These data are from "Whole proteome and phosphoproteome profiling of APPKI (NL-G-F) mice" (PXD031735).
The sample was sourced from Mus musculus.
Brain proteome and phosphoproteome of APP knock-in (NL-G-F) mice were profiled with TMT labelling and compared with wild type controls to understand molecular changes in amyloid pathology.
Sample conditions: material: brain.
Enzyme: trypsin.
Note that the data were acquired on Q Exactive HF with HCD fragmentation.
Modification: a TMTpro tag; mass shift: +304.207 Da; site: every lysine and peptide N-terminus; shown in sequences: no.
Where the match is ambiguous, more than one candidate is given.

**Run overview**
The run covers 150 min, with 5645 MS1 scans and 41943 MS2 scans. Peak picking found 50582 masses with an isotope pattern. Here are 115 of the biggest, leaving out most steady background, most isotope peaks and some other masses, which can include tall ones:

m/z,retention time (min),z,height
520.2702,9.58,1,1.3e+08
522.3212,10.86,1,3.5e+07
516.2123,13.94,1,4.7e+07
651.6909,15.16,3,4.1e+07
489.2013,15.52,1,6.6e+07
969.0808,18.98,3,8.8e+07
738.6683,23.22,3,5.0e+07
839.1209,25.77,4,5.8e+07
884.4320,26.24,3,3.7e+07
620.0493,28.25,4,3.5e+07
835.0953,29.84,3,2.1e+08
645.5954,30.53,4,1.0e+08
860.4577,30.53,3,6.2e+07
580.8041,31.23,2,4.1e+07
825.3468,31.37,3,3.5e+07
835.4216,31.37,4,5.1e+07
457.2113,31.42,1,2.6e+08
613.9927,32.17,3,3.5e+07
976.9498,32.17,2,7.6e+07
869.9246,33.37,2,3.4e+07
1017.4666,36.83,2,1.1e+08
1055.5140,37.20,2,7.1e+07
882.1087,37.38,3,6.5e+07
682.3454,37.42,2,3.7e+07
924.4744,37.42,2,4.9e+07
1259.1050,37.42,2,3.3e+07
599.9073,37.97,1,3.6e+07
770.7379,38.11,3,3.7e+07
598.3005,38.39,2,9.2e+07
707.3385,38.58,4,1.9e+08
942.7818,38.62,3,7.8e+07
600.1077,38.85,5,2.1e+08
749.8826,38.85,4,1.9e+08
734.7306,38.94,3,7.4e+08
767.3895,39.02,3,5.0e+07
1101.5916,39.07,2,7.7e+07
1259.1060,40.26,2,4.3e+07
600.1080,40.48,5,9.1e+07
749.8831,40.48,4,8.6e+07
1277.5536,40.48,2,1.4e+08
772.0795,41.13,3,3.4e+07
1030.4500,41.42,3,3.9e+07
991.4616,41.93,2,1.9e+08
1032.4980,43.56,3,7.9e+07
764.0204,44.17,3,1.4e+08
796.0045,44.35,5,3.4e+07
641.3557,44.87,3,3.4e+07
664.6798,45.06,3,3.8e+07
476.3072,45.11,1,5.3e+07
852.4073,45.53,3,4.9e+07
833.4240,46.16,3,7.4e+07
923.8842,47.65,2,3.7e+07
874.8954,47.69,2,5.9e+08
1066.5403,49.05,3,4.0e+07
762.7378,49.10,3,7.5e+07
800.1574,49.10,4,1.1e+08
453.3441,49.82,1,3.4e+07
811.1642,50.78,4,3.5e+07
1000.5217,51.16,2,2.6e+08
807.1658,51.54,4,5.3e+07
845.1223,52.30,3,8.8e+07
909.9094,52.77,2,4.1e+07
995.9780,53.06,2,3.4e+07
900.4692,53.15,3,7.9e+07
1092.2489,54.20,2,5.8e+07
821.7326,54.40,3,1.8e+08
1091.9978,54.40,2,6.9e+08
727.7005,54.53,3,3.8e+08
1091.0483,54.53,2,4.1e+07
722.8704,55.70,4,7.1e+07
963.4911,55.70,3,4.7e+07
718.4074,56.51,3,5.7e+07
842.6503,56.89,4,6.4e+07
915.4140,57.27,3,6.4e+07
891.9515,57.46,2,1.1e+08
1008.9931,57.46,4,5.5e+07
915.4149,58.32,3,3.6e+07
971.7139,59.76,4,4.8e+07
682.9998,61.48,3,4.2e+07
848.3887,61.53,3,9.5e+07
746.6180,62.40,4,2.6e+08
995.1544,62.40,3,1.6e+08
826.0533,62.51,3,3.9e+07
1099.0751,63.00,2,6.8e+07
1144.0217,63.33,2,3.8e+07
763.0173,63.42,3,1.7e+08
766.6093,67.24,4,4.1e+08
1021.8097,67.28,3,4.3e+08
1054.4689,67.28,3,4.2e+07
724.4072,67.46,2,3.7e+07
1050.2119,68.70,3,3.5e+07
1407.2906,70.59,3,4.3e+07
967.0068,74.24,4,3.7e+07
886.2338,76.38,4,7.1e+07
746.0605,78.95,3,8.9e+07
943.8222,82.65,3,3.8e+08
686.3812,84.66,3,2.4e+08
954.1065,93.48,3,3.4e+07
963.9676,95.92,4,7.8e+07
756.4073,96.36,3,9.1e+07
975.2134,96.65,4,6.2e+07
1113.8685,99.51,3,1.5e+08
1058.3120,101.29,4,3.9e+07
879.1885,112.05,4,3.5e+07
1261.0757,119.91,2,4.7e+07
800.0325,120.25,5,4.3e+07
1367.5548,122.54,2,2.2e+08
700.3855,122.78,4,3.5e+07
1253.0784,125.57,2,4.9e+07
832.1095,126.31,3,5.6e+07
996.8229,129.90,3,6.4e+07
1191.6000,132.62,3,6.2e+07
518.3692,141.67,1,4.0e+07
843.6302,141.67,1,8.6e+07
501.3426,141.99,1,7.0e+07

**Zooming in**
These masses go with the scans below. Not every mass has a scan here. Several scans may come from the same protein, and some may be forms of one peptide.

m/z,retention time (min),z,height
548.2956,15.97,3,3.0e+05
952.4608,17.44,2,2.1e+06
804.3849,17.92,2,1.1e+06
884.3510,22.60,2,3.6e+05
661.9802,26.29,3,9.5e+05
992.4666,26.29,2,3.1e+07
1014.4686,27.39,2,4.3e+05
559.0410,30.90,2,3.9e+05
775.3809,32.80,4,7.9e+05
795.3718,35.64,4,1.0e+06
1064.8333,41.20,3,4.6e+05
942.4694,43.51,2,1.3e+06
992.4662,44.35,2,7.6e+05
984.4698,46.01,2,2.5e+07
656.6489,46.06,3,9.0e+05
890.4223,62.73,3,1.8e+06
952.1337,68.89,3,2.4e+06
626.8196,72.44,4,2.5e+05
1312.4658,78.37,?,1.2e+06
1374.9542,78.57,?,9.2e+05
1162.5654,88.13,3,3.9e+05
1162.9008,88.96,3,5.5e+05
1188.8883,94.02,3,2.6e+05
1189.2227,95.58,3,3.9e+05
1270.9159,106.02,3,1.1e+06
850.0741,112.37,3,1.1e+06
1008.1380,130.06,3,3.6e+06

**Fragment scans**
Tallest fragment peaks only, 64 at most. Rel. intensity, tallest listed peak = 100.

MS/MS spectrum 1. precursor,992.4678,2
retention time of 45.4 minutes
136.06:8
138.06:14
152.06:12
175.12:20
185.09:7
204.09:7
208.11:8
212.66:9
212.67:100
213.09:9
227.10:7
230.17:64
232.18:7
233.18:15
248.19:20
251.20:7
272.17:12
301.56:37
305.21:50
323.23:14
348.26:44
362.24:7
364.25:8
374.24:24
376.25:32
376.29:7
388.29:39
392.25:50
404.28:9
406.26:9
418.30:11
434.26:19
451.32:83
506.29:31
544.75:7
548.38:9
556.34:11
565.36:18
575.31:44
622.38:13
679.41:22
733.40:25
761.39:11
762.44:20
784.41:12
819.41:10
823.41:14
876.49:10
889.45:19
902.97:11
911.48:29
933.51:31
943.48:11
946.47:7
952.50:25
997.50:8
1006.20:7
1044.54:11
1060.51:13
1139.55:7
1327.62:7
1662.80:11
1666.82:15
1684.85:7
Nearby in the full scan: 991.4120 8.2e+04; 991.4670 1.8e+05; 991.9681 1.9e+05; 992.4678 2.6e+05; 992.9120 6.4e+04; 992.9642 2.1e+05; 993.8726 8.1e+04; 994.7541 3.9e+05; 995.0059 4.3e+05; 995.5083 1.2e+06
Fragment ions:
* 451.32 = y1 +K
* 565.36 = y2 +N
* 622.38 = y3 +G
* 679.41 = y4 +G
* 997.50 = y7 +GNM[Oxidation]
* 392.25 = b1 +S
* 506.29 = b2 +N
* 762.44 = y5-CH4SO
* 876.49 = y6-CH4SO
* 933.51 = y7-CH4SO
* 575.31 = b3-H3PO4
* 761.39 = b4-H3PO4
* 889.45 = b5-H3PO4
* 946.47 = b6-H3PO4
* 1060.51 = b7-H3PO4
* 364.25 = a1
* 943.48 = parent-H3PO4^2
* 305.21 = intact tag
Matches:
#1 SNS[Phospho]WQGNM[Oxidation]GGNK (prob. 99%)

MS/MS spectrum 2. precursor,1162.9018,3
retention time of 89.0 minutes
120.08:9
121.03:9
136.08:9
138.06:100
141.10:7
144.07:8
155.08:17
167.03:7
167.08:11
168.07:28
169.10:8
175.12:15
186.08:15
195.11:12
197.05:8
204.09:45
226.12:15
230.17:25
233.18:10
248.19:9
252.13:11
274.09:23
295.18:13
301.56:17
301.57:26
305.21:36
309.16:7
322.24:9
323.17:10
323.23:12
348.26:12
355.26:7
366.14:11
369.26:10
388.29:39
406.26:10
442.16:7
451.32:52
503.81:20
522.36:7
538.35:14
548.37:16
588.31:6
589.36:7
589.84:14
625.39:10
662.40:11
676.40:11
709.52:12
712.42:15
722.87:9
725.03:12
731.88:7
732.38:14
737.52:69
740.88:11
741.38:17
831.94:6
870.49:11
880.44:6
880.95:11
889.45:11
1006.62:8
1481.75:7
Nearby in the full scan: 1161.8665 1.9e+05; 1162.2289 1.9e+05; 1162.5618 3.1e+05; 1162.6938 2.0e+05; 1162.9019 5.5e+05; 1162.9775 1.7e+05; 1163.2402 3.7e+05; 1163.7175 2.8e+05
Fragment ions:
* 451.32 = y1 +K
* 538.35 = y2 +S
* 625.39 = y3 +S
* 712.42 = y4 +S
* 870.49 = y6 +SA
* 737.52 = b1 +K
* 369.26 = b1^2
* 1006.62 = b4 +PGD
* 503.81 = b4^2
* 589.84 = b6^2 +GD
* 831.94 = b10^2
* 889.45 = b11^2 +D
* 731.88 = y13-H3PO4^2
* 880.44 = b11-H2O^2
* 709.52 = a1
* 252.13 = internal-PPG
* 309.16 = internal-PPGG
* 442.16 = internal-PGDGD
* 120.08 = immonium F
* 136.08 = immonium Y
* 305.21 = intact tag
* 732.38 = y13-H3PO4^2+i
* 880.95 = b11-H2O^2+i
Matches:
#1 KPGDGDSFYSDFPPGGS[Phospho]TNSASSSK selected as M+2 (prob. 40%)
#2 KPGDGDSFYSDFPPGGST[Phospho]NSASSSK selected as M+2 (prob. 25%)
#3 KPGDGDS[Phospho]FYSDFPPGGSTNSASSSK selected as M+2 (prob. 10%)
#4 KPGDGDSFYS[Phospho]DFPPGGSTNSASSSK selected as M+2 (prob. 10%)
Positional isomers that this scan does not fully resolve.

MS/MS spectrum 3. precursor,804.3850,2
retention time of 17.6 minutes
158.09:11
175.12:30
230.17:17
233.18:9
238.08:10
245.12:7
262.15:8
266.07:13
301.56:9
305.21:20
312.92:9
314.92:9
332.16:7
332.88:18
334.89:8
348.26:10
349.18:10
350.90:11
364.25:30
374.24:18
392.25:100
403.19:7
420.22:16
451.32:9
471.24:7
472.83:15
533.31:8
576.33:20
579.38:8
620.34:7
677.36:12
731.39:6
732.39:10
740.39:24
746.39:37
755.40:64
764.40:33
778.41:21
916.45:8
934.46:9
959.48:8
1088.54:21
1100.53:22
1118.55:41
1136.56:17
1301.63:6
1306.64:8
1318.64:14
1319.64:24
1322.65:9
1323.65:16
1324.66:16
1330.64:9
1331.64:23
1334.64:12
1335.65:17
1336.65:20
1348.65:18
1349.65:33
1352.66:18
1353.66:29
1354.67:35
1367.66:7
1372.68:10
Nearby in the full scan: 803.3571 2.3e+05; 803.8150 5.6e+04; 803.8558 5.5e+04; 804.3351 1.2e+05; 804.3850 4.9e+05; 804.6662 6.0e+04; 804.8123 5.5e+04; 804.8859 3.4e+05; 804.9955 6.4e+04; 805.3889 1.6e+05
Fragment ions:
* 175.12 = y1 +R
* 262.15 = y2 +S
* 349.18 = y3 +S
* 420.22 = y4 +A
* 533.31 = y5 +I
* 620.34 = y6 +S
* 677.36 = y7 +G
* 778.41 = y8 +T
* 392.25 = b1 +S
* 576.33 = b3 +PS
* 158.09 = y1-NH3
* 245.12 = y2-NH3
* 332.16 = y3-NH3
* 403.19 = y4-NH3
* 934.46 = y10-H3PO4
* 1118.55 = y12-H3PO4
* 732.39 = b5-H3PO4
* 364.25 = a1
* 755.40 = parent-H3PO4^2
* 305.21 = intact tag
Matches:
#1 SPSSS[Phospho]TGSIASSR (prob. 60%)
#2 SPSS[Phospho]STGSIASSR (prob. 35%)
Positional isomers that this scan does not fully resolve.

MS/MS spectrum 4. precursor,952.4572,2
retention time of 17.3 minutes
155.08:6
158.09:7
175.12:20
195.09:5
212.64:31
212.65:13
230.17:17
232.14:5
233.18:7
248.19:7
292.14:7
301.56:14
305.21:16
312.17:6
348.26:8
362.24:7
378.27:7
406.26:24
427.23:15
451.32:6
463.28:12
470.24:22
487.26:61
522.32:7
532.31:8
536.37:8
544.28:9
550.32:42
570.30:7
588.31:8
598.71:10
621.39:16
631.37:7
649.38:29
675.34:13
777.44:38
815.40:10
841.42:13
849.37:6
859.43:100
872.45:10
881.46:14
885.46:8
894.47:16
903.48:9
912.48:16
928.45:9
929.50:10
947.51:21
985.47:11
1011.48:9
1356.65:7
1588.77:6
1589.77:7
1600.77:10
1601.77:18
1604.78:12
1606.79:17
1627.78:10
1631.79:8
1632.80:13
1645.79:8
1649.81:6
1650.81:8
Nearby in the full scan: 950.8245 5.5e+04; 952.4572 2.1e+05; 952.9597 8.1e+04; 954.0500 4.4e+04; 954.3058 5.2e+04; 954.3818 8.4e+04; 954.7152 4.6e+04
Fragment ions:
* 175.12 = y1 +R
* 232.14 = y2 +G
* 487.26 = y5 +PGT
* 588.31 = y6 +T
* 675.34 = y7 +S
* 859.43 = y9 +PS
* 406.26 = b1 +T
* 463.28 = b2 +G
* 550.32 = b3 +S
* 649.38 = b4 +V
* 777.44 = b5 +Q
* 158.09 = y1-NH3
* 470.24 = y5-NH3
* 570.30 = y6-H2O
* 841.42 = y9-H2O
* 928.45 = y10-H3PO4
* 532.31 = b3-H2O
* 631.37 = b4-H2O
* 947.51 = b7-H3PO4
* 378.27 = a1
* 522.32 = a3
* 621.39 = a4
* 903.48 = parent-H3PO4^2
* 155.08 = internal-PG
* 305.21 = intact tag
Matches:
#1 TGSVQTS[Phospho]PSSTPGTGR (prob. 98%)

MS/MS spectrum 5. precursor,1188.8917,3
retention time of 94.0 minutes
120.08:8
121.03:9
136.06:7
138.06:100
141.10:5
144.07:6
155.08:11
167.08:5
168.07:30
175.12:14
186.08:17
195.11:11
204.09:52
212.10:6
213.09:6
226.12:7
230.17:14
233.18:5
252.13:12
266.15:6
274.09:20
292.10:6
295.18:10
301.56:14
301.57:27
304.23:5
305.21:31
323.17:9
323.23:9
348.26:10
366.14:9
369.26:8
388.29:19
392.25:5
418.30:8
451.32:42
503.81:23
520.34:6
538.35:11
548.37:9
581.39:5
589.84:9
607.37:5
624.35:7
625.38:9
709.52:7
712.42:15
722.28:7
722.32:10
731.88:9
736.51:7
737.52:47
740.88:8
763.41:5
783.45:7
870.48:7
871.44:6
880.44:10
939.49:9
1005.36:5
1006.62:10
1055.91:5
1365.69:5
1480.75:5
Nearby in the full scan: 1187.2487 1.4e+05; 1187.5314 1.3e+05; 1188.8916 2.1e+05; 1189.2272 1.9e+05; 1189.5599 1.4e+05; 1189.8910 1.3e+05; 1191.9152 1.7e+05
Fragment ions:
* 451.32 = y1 +K
* 538.35 = y2 +S
* 625.38 = y3 +S
* 712.42 = y4 +S
* 783.45 = y5 +A
* 870.48 = y6 +S
* 737.52 = b1 +K
* 369.26 = b1^2
* 1006.62 = b4 +PGD
* 503.81 = b4^2
* 589.84 = b6^2 +GD
* 520.34 = y2-H2O
* 607.37 = y3-H2O
* 1365.69 = y12-H3PO4
* 731.88 = y13-H3PO4^2
* 624.35 = b7-H3PO4^2
* 880.44 = b11-H3PO4^2
* 709.52 = a1
* 212.10 = internal-PGG
* 252.13 = internal-PPG
* 120.08 = immonium F
* 305.21 = intact tag
Matches:
#1 KPGDGDS[Phospho]FYSDFPPGGS[Phospho]TNSASSSK (prob. 40%)
#2 KPGDGDS[Phospho]FYSDFPPGGST[Phospho]NSASSSK (prob. 25%)
#3 KPGDGDS[Phospho]FYS[Phospho]DFPPGGSTNSASSSK (prob. 15%)
#4 KPGDGDS[Phospho]FY[Phospho]SDFPPGGSTNSASSSK (prob. 5%)
Positional isomers that this scan does not fully resolve.

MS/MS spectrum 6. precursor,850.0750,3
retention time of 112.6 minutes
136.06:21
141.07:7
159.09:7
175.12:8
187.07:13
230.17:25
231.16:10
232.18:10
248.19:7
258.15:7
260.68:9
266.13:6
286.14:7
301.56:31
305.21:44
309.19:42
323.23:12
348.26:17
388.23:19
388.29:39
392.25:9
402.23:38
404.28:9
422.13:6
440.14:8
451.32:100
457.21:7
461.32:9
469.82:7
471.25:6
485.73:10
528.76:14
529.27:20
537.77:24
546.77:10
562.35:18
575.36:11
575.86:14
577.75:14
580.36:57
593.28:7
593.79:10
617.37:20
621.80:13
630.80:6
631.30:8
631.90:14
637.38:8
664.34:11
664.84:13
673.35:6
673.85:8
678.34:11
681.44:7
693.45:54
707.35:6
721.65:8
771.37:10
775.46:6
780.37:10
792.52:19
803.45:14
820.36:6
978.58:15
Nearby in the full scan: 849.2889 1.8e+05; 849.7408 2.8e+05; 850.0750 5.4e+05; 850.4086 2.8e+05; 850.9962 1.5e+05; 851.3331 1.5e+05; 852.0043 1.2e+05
Fragment ions:
* 451.32 = y1 +K
* 580.36 = y2 +E
* 693.45 = y3 +L
* 792.52 = y4 +V
* 978.58 = y6 +GE
* 461.32 = b1 +R
* 231.16 = b1^2
* 562.35 = y2-H2O
* 617.37 = b3-H3PO4
* 309.19 = b3-H3PO4^2
* 803.45 = b4-H3PO4
* 402.23 = b4-H3PO4^2
* 485.73 = b5-H3PO4^2
* 187.07 = internal-EG
* 286.14 = internal-GEV
* 159.09 = immonium W
* 305.21 = intact tag
Matches:
#1 RSS[Phospho]WS[Phospho]SDEGIGEVLEK selected as M+1 (prob. 60%)
#2 RS[Phospho]SWS[Phospho]SDEGIGEVLEK selected as M+1 (prob. 10%)
#3 RSS[Phospho]WSS[Phospho]DEGIGEVLEK selected as M+1 (prob. 10%)
Positional isomers that this scan does not fully resolve.

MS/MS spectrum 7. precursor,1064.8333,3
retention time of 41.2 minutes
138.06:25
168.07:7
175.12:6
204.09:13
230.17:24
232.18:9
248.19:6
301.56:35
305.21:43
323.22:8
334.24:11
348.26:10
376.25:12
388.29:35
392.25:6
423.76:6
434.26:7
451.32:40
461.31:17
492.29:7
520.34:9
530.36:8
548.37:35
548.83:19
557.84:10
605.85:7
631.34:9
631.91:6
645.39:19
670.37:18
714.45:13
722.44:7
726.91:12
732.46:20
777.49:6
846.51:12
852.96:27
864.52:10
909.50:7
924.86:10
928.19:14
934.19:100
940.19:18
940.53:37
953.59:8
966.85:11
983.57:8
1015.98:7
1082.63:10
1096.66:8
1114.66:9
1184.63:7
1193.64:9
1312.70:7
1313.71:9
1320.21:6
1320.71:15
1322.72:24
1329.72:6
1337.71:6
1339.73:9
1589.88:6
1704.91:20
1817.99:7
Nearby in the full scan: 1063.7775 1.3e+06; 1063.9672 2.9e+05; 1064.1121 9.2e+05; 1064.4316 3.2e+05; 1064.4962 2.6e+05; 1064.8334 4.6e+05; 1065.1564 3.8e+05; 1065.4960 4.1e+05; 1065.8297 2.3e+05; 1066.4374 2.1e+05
Fragment ions: none made
Matches: no confident match

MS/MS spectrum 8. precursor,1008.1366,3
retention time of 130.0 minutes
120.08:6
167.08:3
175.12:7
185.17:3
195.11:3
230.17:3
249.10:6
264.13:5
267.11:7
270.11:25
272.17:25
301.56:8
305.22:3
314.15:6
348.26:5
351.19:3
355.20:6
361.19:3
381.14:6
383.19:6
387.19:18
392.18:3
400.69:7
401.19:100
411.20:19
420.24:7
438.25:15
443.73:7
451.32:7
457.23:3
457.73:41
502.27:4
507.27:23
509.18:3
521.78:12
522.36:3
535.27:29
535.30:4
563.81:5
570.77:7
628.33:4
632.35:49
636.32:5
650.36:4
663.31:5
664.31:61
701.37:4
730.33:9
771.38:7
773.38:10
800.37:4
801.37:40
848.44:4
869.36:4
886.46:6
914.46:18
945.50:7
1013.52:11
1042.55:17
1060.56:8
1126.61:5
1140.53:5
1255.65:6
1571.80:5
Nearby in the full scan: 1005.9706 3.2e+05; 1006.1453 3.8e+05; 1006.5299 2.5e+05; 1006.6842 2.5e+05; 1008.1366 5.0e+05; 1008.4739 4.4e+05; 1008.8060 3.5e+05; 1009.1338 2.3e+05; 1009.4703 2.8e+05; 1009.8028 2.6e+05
Fragment ions:
* 175.12 = y1 +R
* 272.17 = y2 +P
* 730.33 = y6
* 420.24 = b1 +D
* 535.27 = b2 +D
* 664.31 = b3 +E
* 801.37 = b4 +H
* 401.19 = b4^2
* 914.46 = b5 +I
* 457.73 = b5^2
* 1013.52 = b6 +V
* 507.27 = b6^2
* 1126.61 = b7 +L
* 563.81 = b7^2
* 1255.65 = b8 +E
* 628.33 = b8^2
* 438.25 = y4-H3PO4
* 535.30 = y5-H3PO4
* 632.35 = y6-H3PO4
* 1140.53 = y10-H3PO4
* 570.77 = y10-H3PO4^2
* 392.18 = b4-H2O^2
* 636.32 = a3
* 773.38 = a4
* 886.46 = a5
* 195.11 = internal-PP
* 249.10 = internal-EH-H2O
* 267.11 = internal-EH
* 270.11 = internal-PGD
* 383.19 = internal-PGDL
* 509.18 = internal-PPFS[Phospho]
* 120.08 = immonium F
* 305.22 = intact tag
Matches:
#1 DDEHIVLEPGDLFPPFS[Phospho]PPPS[Phospho]PR (prob. 99%)

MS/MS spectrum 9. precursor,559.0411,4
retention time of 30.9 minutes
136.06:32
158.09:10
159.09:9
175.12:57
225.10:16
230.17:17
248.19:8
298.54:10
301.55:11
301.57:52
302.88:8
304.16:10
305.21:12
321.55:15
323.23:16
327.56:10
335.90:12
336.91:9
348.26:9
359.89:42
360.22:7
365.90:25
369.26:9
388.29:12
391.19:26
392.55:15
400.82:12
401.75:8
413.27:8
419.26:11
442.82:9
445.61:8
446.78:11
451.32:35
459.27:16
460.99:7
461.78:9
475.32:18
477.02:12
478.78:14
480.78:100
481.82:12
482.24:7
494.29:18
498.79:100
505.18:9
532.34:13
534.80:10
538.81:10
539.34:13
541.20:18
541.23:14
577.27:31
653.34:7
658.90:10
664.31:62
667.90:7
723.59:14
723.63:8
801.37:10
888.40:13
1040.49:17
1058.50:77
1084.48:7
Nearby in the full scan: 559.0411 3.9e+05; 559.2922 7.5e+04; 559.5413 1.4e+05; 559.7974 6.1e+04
Fragment ions:
* 175.12 = y1 +R
* 304.16 = y2 +E
* 391.19 = y3 +S
* 577.27 = y4 +W
* 664.31 = y5 +S
* 801.37 = y6 +H
* 888.40 = y7 +S
* 1058.50 = y9 +GL
* 369.26 = b1^2 +K
* 298.54 = b2^3 +R
* 392.55 = b4^3 +S[Phospho]N[Deamidated]
* 158.09 = y1-NH3
* 1040.49 = y9-H2O
* 481.82 = b3-H3PO4^2
* 539.34 = b4-H3PO4^2
* 667.90 = b7-H3PO4^2
* 159.09 = immonium W
* 305.21 = intact tag
Matches:
#1 KRS[Phospho]N[Deamidated]GLSHSWSER (prob. 90%)

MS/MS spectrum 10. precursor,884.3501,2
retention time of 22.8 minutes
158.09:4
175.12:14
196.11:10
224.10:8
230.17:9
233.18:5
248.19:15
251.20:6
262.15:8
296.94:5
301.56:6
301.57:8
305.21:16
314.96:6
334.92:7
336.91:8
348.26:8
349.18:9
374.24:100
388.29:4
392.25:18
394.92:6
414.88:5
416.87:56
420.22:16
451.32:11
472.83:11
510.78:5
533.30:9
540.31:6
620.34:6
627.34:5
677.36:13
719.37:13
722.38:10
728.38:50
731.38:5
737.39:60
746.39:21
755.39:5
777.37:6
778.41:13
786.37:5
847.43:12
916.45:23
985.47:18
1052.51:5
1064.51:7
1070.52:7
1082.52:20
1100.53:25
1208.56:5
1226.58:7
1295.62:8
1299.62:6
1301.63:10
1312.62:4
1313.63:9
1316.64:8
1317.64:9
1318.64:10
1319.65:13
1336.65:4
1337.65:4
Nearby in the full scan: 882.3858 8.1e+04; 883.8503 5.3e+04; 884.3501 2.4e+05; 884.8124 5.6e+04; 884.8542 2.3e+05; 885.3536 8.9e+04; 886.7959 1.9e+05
Fragment ions:
* 175.12 = y1 +R
* 262.15 = y2 +S
* 349.18 = y3 +S
* 420.22 = y4 +A
* 533.30 = y5 +I
* 620.34 = y6 +S
* 677.36 = y7 +G
* 778.41 = y8 +T
* 392.25 = b1 +S
* 158.09 = y1-NH3
* 847.43 = y9-H3PO4
* 305.21 = intact tag
Matches:
#1 SPS[Phospho]S[Phospho]S[Phospho]TGSIASSR (prob. 45%)
#2 S[Phospho]PSS[Phospho]S[Phospho]TGSIASSR (prob. 20%)
#3 S[Phospho]PS[Phospho]SS[Phospho]TGSIASSR (prob. 15%)
Positional isomers that this scan does not fully resolve.

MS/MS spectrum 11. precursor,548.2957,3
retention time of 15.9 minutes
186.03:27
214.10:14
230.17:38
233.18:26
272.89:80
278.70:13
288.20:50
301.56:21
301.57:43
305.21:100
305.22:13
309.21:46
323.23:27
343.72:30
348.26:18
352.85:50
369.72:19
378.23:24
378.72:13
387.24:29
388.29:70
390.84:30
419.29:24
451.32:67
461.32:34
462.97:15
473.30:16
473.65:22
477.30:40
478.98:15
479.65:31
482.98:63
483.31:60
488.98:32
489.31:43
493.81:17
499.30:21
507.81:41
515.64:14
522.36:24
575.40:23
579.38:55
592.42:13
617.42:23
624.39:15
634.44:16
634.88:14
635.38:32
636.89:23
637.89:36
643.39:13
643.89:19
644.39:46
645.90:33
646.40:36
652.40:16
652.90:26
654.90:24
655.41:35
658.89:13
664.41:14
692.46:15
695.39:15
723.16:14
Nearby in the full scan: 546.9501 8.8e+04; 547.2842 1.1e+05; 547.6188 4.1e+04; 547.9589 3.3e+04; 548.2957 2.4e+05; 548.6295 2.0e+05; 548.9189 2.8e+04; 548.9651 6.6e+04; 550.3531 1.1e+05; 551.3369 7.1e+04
Fragment ions:
* 451.32 = y1 +K
* 522.36 = y2 +A
* 579.38 = y3 +G
* 692.46 = y4 +I
* 461.32 = b1 +R
* 617.42 = b2 +R
* 309.21 = b2^2
* 343.72 = b3-H3PO4^2
* 515.64 = parent-H3PO4^3
* 305.21 = intact tag
Matches:
#1 RRS[Phospho]S[Phospho]IGAK (prob. 90%)

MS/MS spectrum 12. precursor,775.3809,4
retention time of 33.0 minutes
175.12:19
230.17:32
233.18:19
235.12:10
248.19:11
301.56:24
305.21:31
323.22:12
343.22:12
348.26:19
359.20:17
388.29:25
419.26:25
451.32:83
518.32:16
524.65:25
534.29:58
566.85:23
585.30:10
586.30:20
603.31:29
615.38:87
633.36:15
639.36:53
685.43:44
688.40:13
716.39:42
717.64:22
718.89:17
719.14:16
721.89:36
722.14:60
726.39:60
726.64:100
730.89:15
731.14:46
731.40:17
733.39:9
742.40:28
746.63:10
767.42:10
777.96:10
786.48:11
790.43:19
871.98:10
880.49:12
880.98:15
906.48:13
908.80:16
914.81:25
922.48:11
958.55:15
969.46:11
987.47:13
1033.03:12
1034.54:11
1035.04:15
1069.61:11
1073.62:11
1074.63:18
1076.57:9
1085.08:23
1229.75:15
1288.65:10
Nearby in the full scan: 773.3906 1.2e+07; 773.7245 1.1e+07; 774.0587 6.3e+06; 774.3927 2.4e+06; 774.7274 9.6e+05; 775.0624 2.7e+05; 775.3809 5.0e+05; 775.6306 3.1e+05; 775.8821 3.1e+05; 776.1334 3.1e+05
Fragment ions:
* 451.32 = y1 +K
* 685.43 = y3 +PH
* 343.22 = y3^2
* 518.32 = y6^2 +PPR
* 566.85 = y7^2 +P
* 1229.75 = y8 +P
* 615.38 = y8^2
* 786.48 = y11^2 +SVR
* 524.65 = y11^3
* 958.55 = y14^2 +QSE
* 639.36 = y14^3
* 419.26 = b1 +N
* 534.29 = b2 +D
* 777.96 = y11-NH3^2
* 603.31 = b3-H3PO4
* 716.39 = b4-H3PO4
* 305.21 = intact tag
Matches:
#1 NDS[Phospho]LSS[Phospho]DQSESVRPPPPRPHK (prob. 50%)
#2 NDS[Phospho]LS[Phospho]SDQSESVRPPPPRPHK (prob. 35%)
#3 NDS[Phospho]LSSDQS[Phospho]ESVRPPPPRPHK (prob. 10%)
Positional isomers that this scan does not fully resolve.

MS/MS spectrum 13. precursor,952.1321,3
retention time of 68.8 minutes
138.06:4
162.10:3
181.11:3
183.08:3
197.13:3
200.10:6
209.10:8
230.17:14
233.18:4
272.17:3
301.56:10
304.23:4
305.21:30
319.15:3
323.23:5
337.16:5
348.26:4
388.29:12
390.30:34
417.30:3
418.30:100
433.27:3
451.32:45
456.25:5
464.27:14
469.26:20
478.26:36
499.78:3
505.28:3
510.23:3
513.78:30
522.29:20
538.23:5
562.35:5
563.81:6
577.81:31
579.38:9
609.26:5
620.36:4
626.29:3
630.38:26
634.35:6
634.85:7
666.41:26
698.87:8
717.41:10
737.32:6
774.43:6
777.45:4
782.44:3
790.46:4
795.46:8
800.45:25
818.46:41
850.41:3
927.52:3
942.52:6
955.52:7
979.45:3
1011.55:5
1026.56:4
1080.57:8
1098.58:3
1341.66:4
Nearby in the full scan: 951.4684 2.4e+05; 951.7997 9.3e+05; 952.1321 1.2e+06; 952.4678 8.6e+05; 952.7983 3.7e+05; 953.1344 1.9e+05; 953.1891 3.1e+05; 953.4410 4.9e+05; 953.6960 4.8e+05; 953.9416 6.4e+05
Fragment ions:
* 451.32 = y1 +K
* 579.38 = y2 +Q
* 666.41 = y3 +S
* 795.46 = y4 +E
* 942.52 = y5 +F
* 418.30 = b1 +I
* 630.38 = b3 +PD
* 717.41 = b4 +S
* 818.46 = b5 +T
* 955.52 = b6 +H
* 478.26 = b6^2
* 1026.56 = b7 +A
* 513.78 = b7^2
* 577.81 = b8^2 +Q
* 634.35 = b9^2 +L
* 698.87 = b10^2 +E
* 562.35 = y2-NH3
* 777.45 = y4-H2O
* 1011.55 = y6-H3PO4
* 1098.58 = y7-H3PO4
* 800.45 = b5-H2O
* 469.26 = b6-H2O^2
* 390.30 = a1
* 790.46 = a5
* 927.52 = a6
* 181.11 = internal-HA-CO
* 200.10 = internal-AQ
* 209.10 = internal-HA
* 337.16 = internal-HAQ
* 538.23 = internal-PDSTH
* 609.26 = internal-PDSTHA
* 305.21 = intact tag
* 634.85 = b9^2+i
Matches:
#1 IPDSTHAQLESSSSS[Phospho]FESQK selected as M+1 (prob. 65%)
#2 IPDSTHAQLESSSS[Phospho]SFESQK selected as M+1 (prob. 15%)
#3 IPDSTHAQLESSS[Phospho]SSFESQK selected as M+1 (prob. 10%)
#4 IPDSTHAQLES[Phospho]SSSSFESQK selected as M+1 (prob. 5%)
Positional isomers that this scan does not fully resolve.

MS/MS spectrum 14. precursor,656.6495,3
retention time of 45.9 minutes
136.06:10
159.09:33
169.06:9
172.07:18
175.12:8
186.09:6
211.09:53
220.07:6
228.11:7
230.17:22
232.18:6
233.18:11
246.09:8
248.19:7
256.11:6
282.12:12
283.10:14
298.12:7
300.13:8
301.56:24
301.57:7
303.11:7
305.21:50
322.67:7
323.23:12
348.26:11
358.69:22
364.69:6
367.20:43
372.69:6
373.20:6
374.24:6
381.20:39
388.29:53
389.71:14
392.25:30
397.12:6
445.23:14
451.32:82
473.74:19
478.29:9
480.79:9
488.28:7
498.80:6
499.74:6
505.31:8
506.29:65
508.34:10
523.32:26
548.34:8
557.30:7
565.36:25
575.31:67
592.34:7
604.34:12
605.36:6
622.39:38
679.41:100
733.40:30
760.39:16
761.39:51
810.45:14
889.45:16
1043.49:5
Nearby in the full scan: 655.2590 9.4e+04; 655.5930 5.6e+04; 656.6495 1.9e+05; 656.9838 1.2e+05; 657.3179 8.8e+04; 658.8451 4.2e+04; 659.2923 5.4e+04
Compared with scan 1, the neutral mass is about 15.99 Da lighter. Recurring here: that scan's b1, b2, y1, y2, y3 and y4.
Fragment ions:
* 451.32 = y1 +K
* 565.36 = y2 +N
* 622.39 = y3 +G
* 679.41 = y4 +G
* 810.45 = y5 +M
* 392.25 = b1 +S
* 506.29 = b2 +N
* 548.34 = y2-NH3
* 605.36 = y3-NH3
* 488.28 = b2-H2O
* 575.31 = b3-H3PO4
* 761.39 = b4-H3PO4
* 889.45 = b5-H3PO4
* 478.29 = a2
* 172.07 = internal-GN
* 186.09 = internal-QG
* 246.09 = internal-NM
* 300.13 = internal-QGN
* 303.11 = internal-GNM
* 159.09 = immonium W
* 305.21 = intact tag
Matches:
#1 SNS[Phospho]WQGNMGGNK (prob. 99%)

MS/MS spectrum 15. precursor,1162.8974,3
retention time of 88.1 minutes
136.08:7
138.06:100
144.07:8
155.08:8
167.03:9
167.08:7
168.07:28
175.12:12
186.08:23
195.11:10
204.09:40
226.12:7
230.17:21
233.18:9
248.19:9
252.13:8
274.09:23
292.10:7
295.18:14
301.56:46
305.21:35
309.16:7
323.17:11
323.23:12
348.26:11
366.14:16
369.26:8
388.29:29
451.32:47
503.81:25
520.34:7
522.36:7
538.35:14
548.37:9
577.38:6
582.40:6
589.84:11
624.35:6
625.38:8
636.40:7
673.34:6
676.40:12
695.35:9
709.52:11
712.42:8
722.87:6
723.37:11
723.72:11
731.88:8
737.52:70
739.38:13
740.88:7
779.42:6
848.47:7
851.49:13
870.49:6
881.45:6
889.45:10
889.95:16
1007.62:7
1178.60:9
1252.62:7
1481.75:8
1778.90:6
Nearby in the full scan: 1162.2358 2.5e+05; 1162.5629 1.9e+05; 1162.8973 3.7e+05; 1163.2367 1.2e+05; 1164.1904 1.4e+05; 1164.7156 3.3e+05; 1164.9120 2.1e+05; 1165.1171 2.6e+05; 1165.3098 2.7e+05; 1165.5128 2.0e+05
Fragment ions:
* 451.32 = y1 +K
* 538.35 = y2 +S
* 625.38 = y3 +S
* 712.42 = y4 +S
* 870.49 = y6 +SA
* 740.88 = y13^2
* 737.52 = b1 +K
* 369.26 = b1^2
* 503.81 = b4^2 +PGD
* 589.84 = b6^2 +GD
* 673.34 = b7^2 +S[Phospho]
* 520.34 = y2-H2O
* 731.88 = y13-H2O^2
* 624.35 = b7-H3PO4^2
* 779.42 = b9-H3PO4^2
* 709.52 = a1
* 252.13 = internal-PPG
* 309.16 = internal-PPGG
* 136.08 = immonium Y
* 305.21 = intact tag
Matches:
#1 KPGDGDS[Phospho]FYSDFPPGGSTNSASSSK selected as M+2 (prob. 90%)

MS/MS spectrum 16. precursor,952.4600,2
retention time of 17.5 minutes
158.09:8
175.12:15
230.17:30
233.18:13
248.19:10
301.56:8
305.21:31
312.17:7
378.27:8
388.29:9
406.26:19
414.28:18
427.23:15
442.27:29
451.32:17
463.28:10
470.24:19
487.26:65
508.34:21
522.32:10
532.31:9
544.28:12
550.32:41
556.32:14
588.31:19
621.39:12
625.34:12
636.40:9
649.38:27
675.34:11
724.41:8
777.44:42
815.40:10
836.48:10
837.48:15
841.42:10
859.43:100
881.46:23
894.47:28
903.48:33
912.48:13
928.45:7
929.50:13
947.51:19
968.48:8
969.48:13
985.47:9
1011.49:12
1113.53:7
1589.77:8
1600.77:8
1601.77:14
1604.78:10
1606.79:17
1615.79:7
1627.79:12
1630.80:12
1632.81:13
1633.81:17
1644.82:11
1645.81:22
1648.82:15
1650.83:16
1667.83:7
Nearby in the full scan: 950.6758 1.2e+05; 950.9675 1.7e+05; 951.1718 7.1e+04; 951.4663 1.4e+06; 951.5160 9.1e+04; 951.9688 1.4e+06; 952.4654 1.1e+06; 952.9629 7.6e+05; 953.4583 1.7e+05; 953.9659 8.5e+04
The same precursor as scan 4 and at about the same time. Recurring here: that scan's b3, b4, b5, y1, y5, y6, y7 and y9.
Fragment ions:
* 175.12 = y1 +R
* 487.26 = y5
* 588.31 = y6 +T
* 675.34 = y7 +S
* 859.43 = y9 +PS
* 406.26 = b1 +T
* 463.28 = b2 +G
* 550.32 = b3 +S
* 649.38 = b4 +V
* 777.44 = b5 +Q
* 158.09 = y1-NH3
* 470.24 = y5-NH3
* 841.42 = y9-H2O
* 928.45 = y10-H3PO4
* 532.31 = b3-H2O
* 947.51 = b7-H3PO4
* 378.27 = a1
* 522.32 = a3
* 621.39 = a4
* 305.21 = intact tag
Matches:
#1 TGSVQTS[Phospho]PSSTPGTGR (prob. 98%)

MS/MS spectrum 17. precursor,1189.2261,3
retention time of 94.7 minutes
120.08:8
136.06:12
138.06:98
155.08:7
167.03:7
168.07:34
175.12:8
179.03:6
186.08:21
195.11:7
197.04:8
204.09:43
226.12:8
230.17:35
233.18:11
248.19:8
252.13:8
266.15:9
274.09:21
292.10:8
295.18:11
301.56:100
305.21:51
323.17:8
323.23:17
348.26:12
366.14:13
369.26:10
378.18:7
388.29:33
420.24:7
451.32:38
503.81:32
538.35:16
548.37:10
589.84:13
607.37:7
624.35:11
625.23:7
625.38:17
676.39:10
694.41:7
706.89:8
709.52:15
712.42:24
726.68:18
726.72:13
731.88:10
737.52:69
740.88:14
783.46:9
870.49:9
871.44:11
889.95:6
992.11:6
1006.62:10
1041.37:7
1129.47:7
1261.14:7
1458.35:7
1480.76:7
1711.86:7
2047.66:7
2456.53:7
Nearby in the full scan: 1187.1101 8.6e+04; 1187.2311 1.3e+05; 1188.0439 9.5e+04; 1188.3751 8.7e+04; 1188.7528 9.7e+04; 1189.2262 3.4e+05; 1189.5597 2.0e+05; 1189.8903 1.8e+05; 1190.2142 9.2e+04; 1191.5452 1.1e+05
Fragment ions:
* 451.32 = y1 +K
* 538.35 = y2 +S
* 625.38 = y3 +S
* 712.42 = y4 +S
* 783.46 = y5 +A
* 870.49 = y6 +S
* 1480.76 = y13
* 740.88 = y13^2
* 737.52 = b1 +K
* 369.26 = b1^2
* 1006.62 = b4 +PGD
* 503.81 = b4^2
* 589.84 = b6^2 +GD
* 607.37 = y3-H2O
* 694.41 = y4-H2O
* 731.88 = y13-H2O^2
* 624.35 = b7-H3PO4^2
* 709.52 = a1
* 252.13 = internal-PPG
* 120.08 = immonium F
* 305.21 = intact tag
Matches:
#1 KPGDGDS[Phospho]FYS[Phospho]DFPPGGSTNSASSSK selected as M+1 (prob. 40%)
#2 KPGDGDSFY[Phospho]S[Phospho]DFPPGGSTNSASSSK selected as M+1 (prob. 25%)
#3 KPGDGDS[Phospho]FY[Phospho]SDFPPGGSTNSASSSK selected as M+1 (prob. 20%)
Positional isomers that this scan does not fully resolve.

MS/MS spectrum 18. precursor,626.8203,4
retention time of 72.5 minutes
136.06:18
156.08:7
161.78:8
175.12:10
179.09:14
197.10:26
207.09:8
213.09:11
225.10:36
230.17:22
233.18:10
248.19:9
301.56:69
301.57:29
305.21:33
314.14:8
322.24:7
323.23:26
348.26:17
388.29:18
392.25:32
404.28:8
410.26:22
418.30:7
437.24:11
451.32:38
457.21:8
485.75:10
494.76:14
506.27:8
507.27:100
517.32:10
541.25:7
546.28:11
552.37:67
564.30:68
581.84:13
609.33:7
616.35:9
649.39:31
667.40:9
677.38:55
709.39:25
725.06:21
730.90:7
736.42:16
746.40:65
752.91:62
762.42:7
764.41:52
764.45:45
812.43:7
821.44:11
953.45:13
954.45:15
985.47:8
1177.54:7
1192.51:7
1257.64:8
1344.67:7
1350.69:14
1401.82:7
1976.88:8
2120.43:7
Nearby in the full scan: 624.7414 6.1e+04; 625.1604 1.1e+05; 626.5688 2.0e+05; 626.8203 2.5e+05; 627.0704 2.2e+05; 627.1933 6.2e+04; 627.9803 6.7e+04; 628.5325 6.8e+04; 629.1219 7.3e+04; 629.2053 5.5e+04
Fragment ions:
* 451.32 = y1 +K
* 552.37 = y2 +T
* 667.40 = y3 +D
* 764.45 = y4 +P
* 517.32 = y6^2 +RI
* 581.84 = y7^2 +E
* 392.25 = b1 +S
* 507.27 = b2 +N[Deamidated]
* 564.30 = b3 +G
* 677.38 = b4 +L
* 649.39 = y3-H2O
* 616.35 = y8-H2O^2
* 709.39 = y9-H2O^2
* 752.91 = y10-H2O^2
* 821.44 = y11-H2O^2
* 546.28 = b3-H2O
* 746.40 = b5-H3PO4
* 485.75 = b7-H3PO4^2
* 197.10 = internal-HS-CO
* 207.09 = internal-HS-H2O
* 213.09 = internal-PD
* 225.10 = internal-HS
* 314.14 = internal-PDT
* 305.21 = intact tag
Matches:
#1 SN[Deamidated]GLS[Phospho]HSWSERIPDTK selected as M+1 (prob. 85%)

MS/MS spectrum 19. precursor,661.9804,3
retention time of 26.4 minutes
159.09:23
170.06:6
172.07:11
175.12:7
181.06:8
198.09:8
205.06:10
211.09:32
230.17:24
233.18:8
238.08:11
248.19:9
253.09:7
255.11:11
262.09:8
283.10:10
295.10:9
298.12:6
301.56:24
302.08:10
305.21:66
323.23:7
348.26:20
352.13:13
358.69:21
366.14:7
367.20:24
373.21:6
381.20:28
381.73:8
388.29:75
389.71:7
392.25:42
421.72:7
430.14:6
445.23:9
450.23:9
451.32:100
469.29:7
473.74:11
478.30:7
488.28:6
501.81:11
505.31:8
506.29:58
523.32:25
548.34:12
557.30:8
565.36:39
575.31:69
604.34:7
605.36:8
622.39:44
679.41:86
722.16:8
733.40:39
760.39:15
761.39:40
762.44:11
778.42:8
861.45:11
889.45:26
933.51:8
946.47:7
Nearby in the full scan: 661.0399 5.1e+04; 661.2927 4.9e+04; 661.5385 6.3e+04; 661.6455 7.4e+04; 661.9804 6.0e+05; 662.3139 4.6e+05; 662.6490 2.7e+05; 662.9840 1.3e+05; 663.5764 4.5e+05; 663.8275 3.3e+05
Same neutral mass as scan 1, in a different charge state, but 19 min earlier. The peaks in common include scan 1's b1, b2, y1, y2, y3 and y4.
Fragment ions:
* 451.32 = y1 +K
* 565.36 = y2 +N
* 622.39 = y3 +G
* 679.41 = y4 +G
* 392.25 = b1 +S
* 506.29 = b2 +N
* 548.34 = y2-NH3
* 605.36 = y3-NH3
* 762.44 = y5-CH4SO
* 933.51 = y7-CH4SO
* 488.28 = b2-H2O
* 575.31 = b3-H3PO4
* 761.39 = b4-H3PO4
* 889.45 = b5-H3PO4
* 946.47 = b6-H3PO4
* 478.30 = a2
* 172.07 = internal-GN
* 205.06 = internal-M[Oxidation]G
* 262.09 = internal-NM[Oxidation]
* 159.09 = immonium W
* 305.21 = intact tag
Matches:
#1 SNS[Phospho]WQGNM[Oxidation]GGNK (prob. 99%)

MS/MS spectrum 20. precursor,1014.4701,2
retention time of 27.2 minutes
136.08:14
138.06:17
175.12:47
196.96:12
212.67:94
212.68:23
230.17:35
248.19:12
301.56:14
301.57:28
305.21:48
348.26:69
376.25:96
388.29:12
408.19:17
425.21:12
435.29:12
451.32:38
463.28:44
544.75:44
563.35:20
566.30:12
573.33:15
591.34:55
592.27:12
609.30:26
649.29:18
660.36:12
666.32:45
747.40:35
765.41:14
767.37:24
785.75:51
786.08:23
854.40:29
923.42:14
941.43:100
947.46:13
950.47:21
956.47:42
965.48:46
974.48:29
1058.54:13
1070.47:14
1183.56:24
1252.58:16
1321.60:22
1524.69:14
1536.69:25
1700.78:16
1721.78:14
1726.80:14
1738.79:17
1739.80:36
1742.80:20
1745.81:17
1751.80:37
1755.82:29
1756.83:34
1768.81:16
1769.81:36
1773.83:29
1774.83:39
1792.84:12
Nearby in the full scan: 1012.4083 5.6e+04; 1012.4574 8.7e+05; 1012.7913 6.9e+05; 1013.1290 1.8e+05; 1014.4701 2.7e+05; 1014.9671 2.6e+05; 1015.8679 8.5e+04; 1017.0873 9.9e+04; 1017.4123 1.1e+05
Fragment ions:
* 175.12 = y1 +R
* 425.21 = y3 +YS
* 609.30 = y5 +PS
* 666.32 = y6 +G
* 767.37 = y7 +T
* 854.40 = y8 +S
* 941.43 = y9 +S
* 1070.47 = y10 +E
* 1183.56 = y11 +L
* 376.25 = b1 +A
* 463.28 = b2 +S
* 591.34 = b3 +Q
* 408.19 = y3-NH3
* 649.29 = y6-NH3
* 923.42 = y9-H2O
* 1252.58 = y12-H3PO4
* 573.33 = b3-H2O
* 660.36 = b4-H2O
* 747.40 = b5-H3PO4
* 348.26 = a1
* 435.29 = a2
* 563.35 = a3
* 965.48 = parent-H3PO4^2
* 136.08 = immonium Y
* 305.21 = intact tag
Matches:
#1 ASQSS[Phospho]LESSTGPSYSR (prob. 90%)
#2 ASQS[Phospho]SLESSTGPSYSR (prob. 10%)
Positional isomers that this scan does not fully resolve.

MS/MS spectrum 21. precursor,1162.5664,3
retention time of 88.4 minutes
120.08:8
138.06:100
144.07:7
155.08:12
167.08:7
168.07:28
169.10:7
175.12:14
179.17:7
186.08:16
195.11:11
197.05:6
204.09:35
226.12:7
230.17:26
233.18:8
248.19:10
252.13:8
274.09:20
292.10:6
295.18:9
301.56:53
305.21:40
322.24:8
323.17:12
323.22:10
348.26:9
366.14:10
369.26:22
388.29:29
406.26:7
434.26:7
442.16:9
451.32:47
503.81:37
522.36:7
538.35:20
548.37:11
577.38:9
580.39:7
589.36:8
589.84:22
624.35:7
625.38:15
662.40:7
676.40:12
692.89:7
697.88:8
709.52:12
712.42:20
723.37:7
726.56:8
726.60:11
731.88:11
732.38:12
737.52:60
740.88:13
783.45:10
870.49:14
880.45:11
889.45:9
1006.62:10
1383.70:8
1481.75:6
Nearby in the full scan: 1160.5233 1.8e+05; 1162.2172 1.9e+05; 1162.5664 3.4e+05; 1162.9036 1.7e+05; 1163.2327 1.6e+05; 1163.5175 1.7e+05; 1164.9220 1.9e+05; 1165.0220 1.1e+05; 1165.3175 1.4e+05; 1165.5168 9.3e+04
Fragment ions:
* 451.32 = y1 +K
* 538.35 = y2 +S
* 625.38 = y3 +S
* 712.42 = y4 +S
* 783.45 = y5 +A
* 870.49 = y6 +S
* 1383.70 = y12
* 740.88 = y13^2 +P
* 737.52 = b1 +K
* 369.26 = b1^2
* 1006.62 = b4 +PGD
* 503.81 = b4^2
* 589.84 = b6^2 +GD
* 731.88 = y13-H2O^2
* 624.35 = b7-H3PO4^2
* 697.88 = b8-H3PO4^2
* 880.45 = b11-H3PO4^2
* 709.52 = a1
* 252.13 = internal-PPG
* 442.16 = internal-PGDGD
* 120.08 = immonium F
* 305.21 = intact tag
* 732.38 = y13-H2O^2+i
Matches:
#1 KPGDGDS[Phospho]FYSDFPPGGSTNSASSSK selected as M+1 (prob. 98%)

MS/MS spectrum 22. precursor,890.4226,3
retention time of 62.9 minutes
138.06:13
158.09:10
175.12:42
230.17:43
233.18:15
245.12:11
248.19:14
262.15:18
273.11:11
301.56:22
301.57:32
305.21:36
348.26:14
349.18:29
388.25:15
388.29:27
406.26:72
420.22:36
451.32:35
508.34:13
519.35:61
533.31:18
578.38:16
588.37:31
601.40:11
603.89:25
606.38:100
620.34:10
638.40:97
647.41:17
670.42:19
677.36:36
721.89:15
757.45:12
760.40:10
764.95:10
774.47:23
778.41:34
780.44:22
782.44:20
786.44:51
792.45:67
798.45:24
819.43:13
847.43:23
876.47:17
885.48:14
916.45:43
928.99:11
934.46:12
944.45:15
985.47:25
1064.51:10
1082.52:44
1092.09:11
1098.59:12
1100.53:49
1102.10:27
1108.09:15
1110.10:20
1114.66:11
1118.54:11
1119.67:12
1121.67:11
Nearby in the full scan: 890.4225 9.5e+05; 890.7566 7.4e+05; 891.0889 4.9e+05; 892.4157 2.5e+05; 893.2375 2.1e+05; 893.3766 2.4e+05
Fragment ions:
* 175.12 = y1 +R
* 262.15 = y2 +S
* 349.18 = y3 +S
* 420.22 = y4 +A
* 533.31 = y5 +I
* 620.34 = y6 +S
* 677.36 = y7 +G
* 778.41 = y8 +T
* 406.26 = b1 +T
* 519.35 = b2 +L
* 606.38 = b3 +S
* 774.47 = b5 +PA
* 603.89 = b6^2 +K
* 158.09 = y1-NH3
* 245.12 = y2-NH3
* 760.40 = y8-H2O
* 847.43 = y9-H3PO4
* 934.46 = y10-H3PO4
* 588.37 = b3-H2O
* 638.40 = b7-H3PO4^2
* 578.38 = a3
* 601.40 = internal-PAK
* 305.21 = intact tag
Matches:
#1 TLSPAKS[Phospho]PS[Phospho]SS[Phospho]TGSIASSR (prob. 75%)
#2 TLSPAKS[Phospho]PS[Phospho]SST[Phospho]GSIASSR (prob. 10%)
#3 TLSPAKS[Phospho]PS[Phospho]S[Phospho]STGSIASSR (prob. 10%)
#4 TLSPAKS[Phospho]PSS[Phospho]S[Phospho]TGSIASSR (prob. 5%)
Positional isomers that this scan does not fully resolve.

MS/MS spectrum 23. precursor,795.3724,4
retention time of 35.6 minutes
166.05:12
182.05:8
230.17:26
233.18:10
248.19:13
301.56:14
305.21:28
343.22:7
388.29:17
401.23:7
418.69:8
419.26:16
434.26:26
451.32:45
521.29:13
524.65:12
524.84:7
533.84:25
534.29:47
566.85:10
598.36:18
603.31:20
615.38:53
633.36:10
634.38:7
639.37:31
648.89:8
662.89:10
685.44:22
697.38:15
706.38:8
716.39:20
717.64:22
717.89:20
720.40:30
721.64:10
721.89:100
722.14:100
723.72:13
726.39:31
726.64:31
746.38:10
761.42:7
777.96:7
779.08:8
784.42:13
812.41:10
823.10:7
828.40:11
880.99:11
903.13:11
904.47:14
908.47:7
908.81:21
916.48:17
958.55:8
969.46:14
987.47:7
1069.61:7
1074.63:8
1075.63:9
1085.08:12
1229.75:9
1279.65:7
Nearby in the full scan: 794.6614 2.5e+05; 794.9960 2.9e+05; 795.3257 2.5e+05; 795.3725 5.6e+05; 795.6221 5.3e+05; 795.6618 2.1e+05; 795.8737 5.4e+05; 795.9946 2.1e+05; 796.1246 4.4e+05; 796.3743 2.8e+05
Fragment ions:
* 451.32 = y1 +K
* 685.44 = y3 +PH
* 343.22 = y3^2
* 566.85 = y7^2
* 1229.75 = y8 +P
* 615.38 = y8^2
* 524.65 = y11^3 +SVR
* 958.55 = y14^2 +QSE
* 639.37 = y14^3
* 419.26 = b1 +N
* 534.29 = b2 +D
* 777.96 = y11-NH3^2
* 603.31 = b3-H3PO4
* 716.39 = b4-H3PO4
* 305.21 = intact tag
Matches:
#1 NDS[Phospho]LS[Phospho]S[Phospho]DQSESVRPPPPRPHK (prob. 55%)
#2 NDS[Phospho]LSS[Phospho]DQS[Phospho]ESVRPPPPRPHK (prob. 10%)
#3 NDS[Phospho]LSS[Phospho]DQSES[Phospho]VRPPPPRPHK (prob. 10%)
#4 NDS[Phospho]LS[Phospho]SDQS[Phospho]ESVRPPPPRPHK (prob. 5%)
Positional isomers that this scan does not fully resolve.

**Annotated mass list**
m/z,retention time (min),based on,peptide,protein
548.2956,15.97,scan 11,RRS[Phospho]S[Phospho]IGAK,Rims2 (or a close relative)
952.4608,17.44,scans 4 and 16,TGSVQTS[Phospho]PSSTPGTGR,Rims2
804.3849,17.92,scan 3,SPSSS[Phospho]TGSIASSR (site uncertain),Adam22
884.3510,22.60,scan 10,SPS[Phospho]S[Phospho]S[Phospho]TGSIASSR (site uncertain),Adam22
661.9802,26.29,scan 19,SNS[Phospho]WQGNM[Oxidation]GGNK,Adam22
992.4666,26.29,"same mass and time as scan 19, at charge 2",SNS[Phospho]WQGNM[Oxidation]GGNK,Adam22
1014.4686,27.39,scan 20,ASQSS[Phospho]LESSTGPSYSR (site uncertain),Rims2
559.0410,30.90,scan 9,KRS[Phospho]N[Deamidated]GLSHSWSER,Adam22
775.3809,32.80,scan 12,NDS[Phospho]LSS[Phospho]DQSESVRPPPPRPHK (site uncertain),Rims2
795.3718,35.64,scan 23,NDS[Phospho]LS[Phospho]S[Phospho]DQSESVRPPPPRPHK (site uncertain),Rims2
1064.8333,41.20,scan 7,no label,-
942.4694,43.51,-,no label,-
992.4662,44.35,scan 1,SNS[Phospho]WQGNM[Oxidation]GGNK,Adam22
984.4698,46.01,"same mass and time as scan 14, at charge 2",SNS[Phospho]WQGNMGGNK,Adam22
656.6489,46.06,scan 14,SNS[Phospho]WQGNMGGNK,Adam22
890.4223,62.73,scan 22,TLSPAKS[Phospho]PS[Phospho]SS[Phospho]TGSIASSR (site uncertain),Adam22
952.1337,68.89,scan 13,IPDSTHAQLESSSSS[Phospho]FESQK selected as M+1 (site uncertain),Rims2
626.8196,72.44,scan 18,SN[Deamidated]GLS[Phospho]HSWSERIPDTK selected as M+1,Adam22
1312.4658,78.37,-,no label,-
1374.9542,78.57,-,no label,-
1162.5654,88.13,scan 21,KPGDGDS[Phospho]FYSDFPPGGSTNSASSSK selected as M+1,Adam22
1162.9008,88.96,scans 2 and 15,KPGDGDS[Phospho]FYSDFPPGGSTNSASSSK selected as M+2,Adam22
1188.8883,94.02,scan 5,KPGDGDS[Phospho]FYSDFPPGGS[Phospho]TNSASSSK (site uncertain),Adam22
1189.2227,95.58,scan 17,KPGDGDS[Phospho]FYS[Phospho]DFPPGGSTNSASSSK selected as M+1 (site uncertain),Adam22
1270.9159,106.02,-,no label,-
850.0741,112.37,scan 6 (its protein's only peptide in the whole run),RSS[Phospho]WS[Phospho]SDEGIGEVLEK selected as M+1 (site uncertain),Tmem94 (rests on one peptide)
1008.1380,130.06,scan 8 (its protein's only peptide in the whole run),DDEHIVLEPGDLFPPFS[Phospho]PPPS[Phospho]PR,Tmem94 (rests on one peptide)

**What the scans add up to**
- Scans 1, 2, 3, 5, 9, 10, 14, 15, 17, 18, 19, 21 and 22: 6 peptides of Disintegrin and metalloproteinase domain-containing protein 22 (Adam22, Q9R1V6). These scans cover residues 775-817, 830-841 and 858-876 of its 904 residues.
- Scans 4, 11, 12, 13, 16, 20 and 23: 5 peptides of Regulating synaptic membrane exocytosis protein 2 (Rims2, Q9EQZ7). These scans cover residues 520-540, 771-790, 1089-1104, 1265-1272 and 1514-1529 of its 1530 residues. 1 of the peptides could also come from a close relative.
- Scans 6 and 8: 2 peptides of Transmembrane protein 94 (Tmem94, Q7TSH8). These scans cover residues 205-227 and 800-815 of its 1360 residues.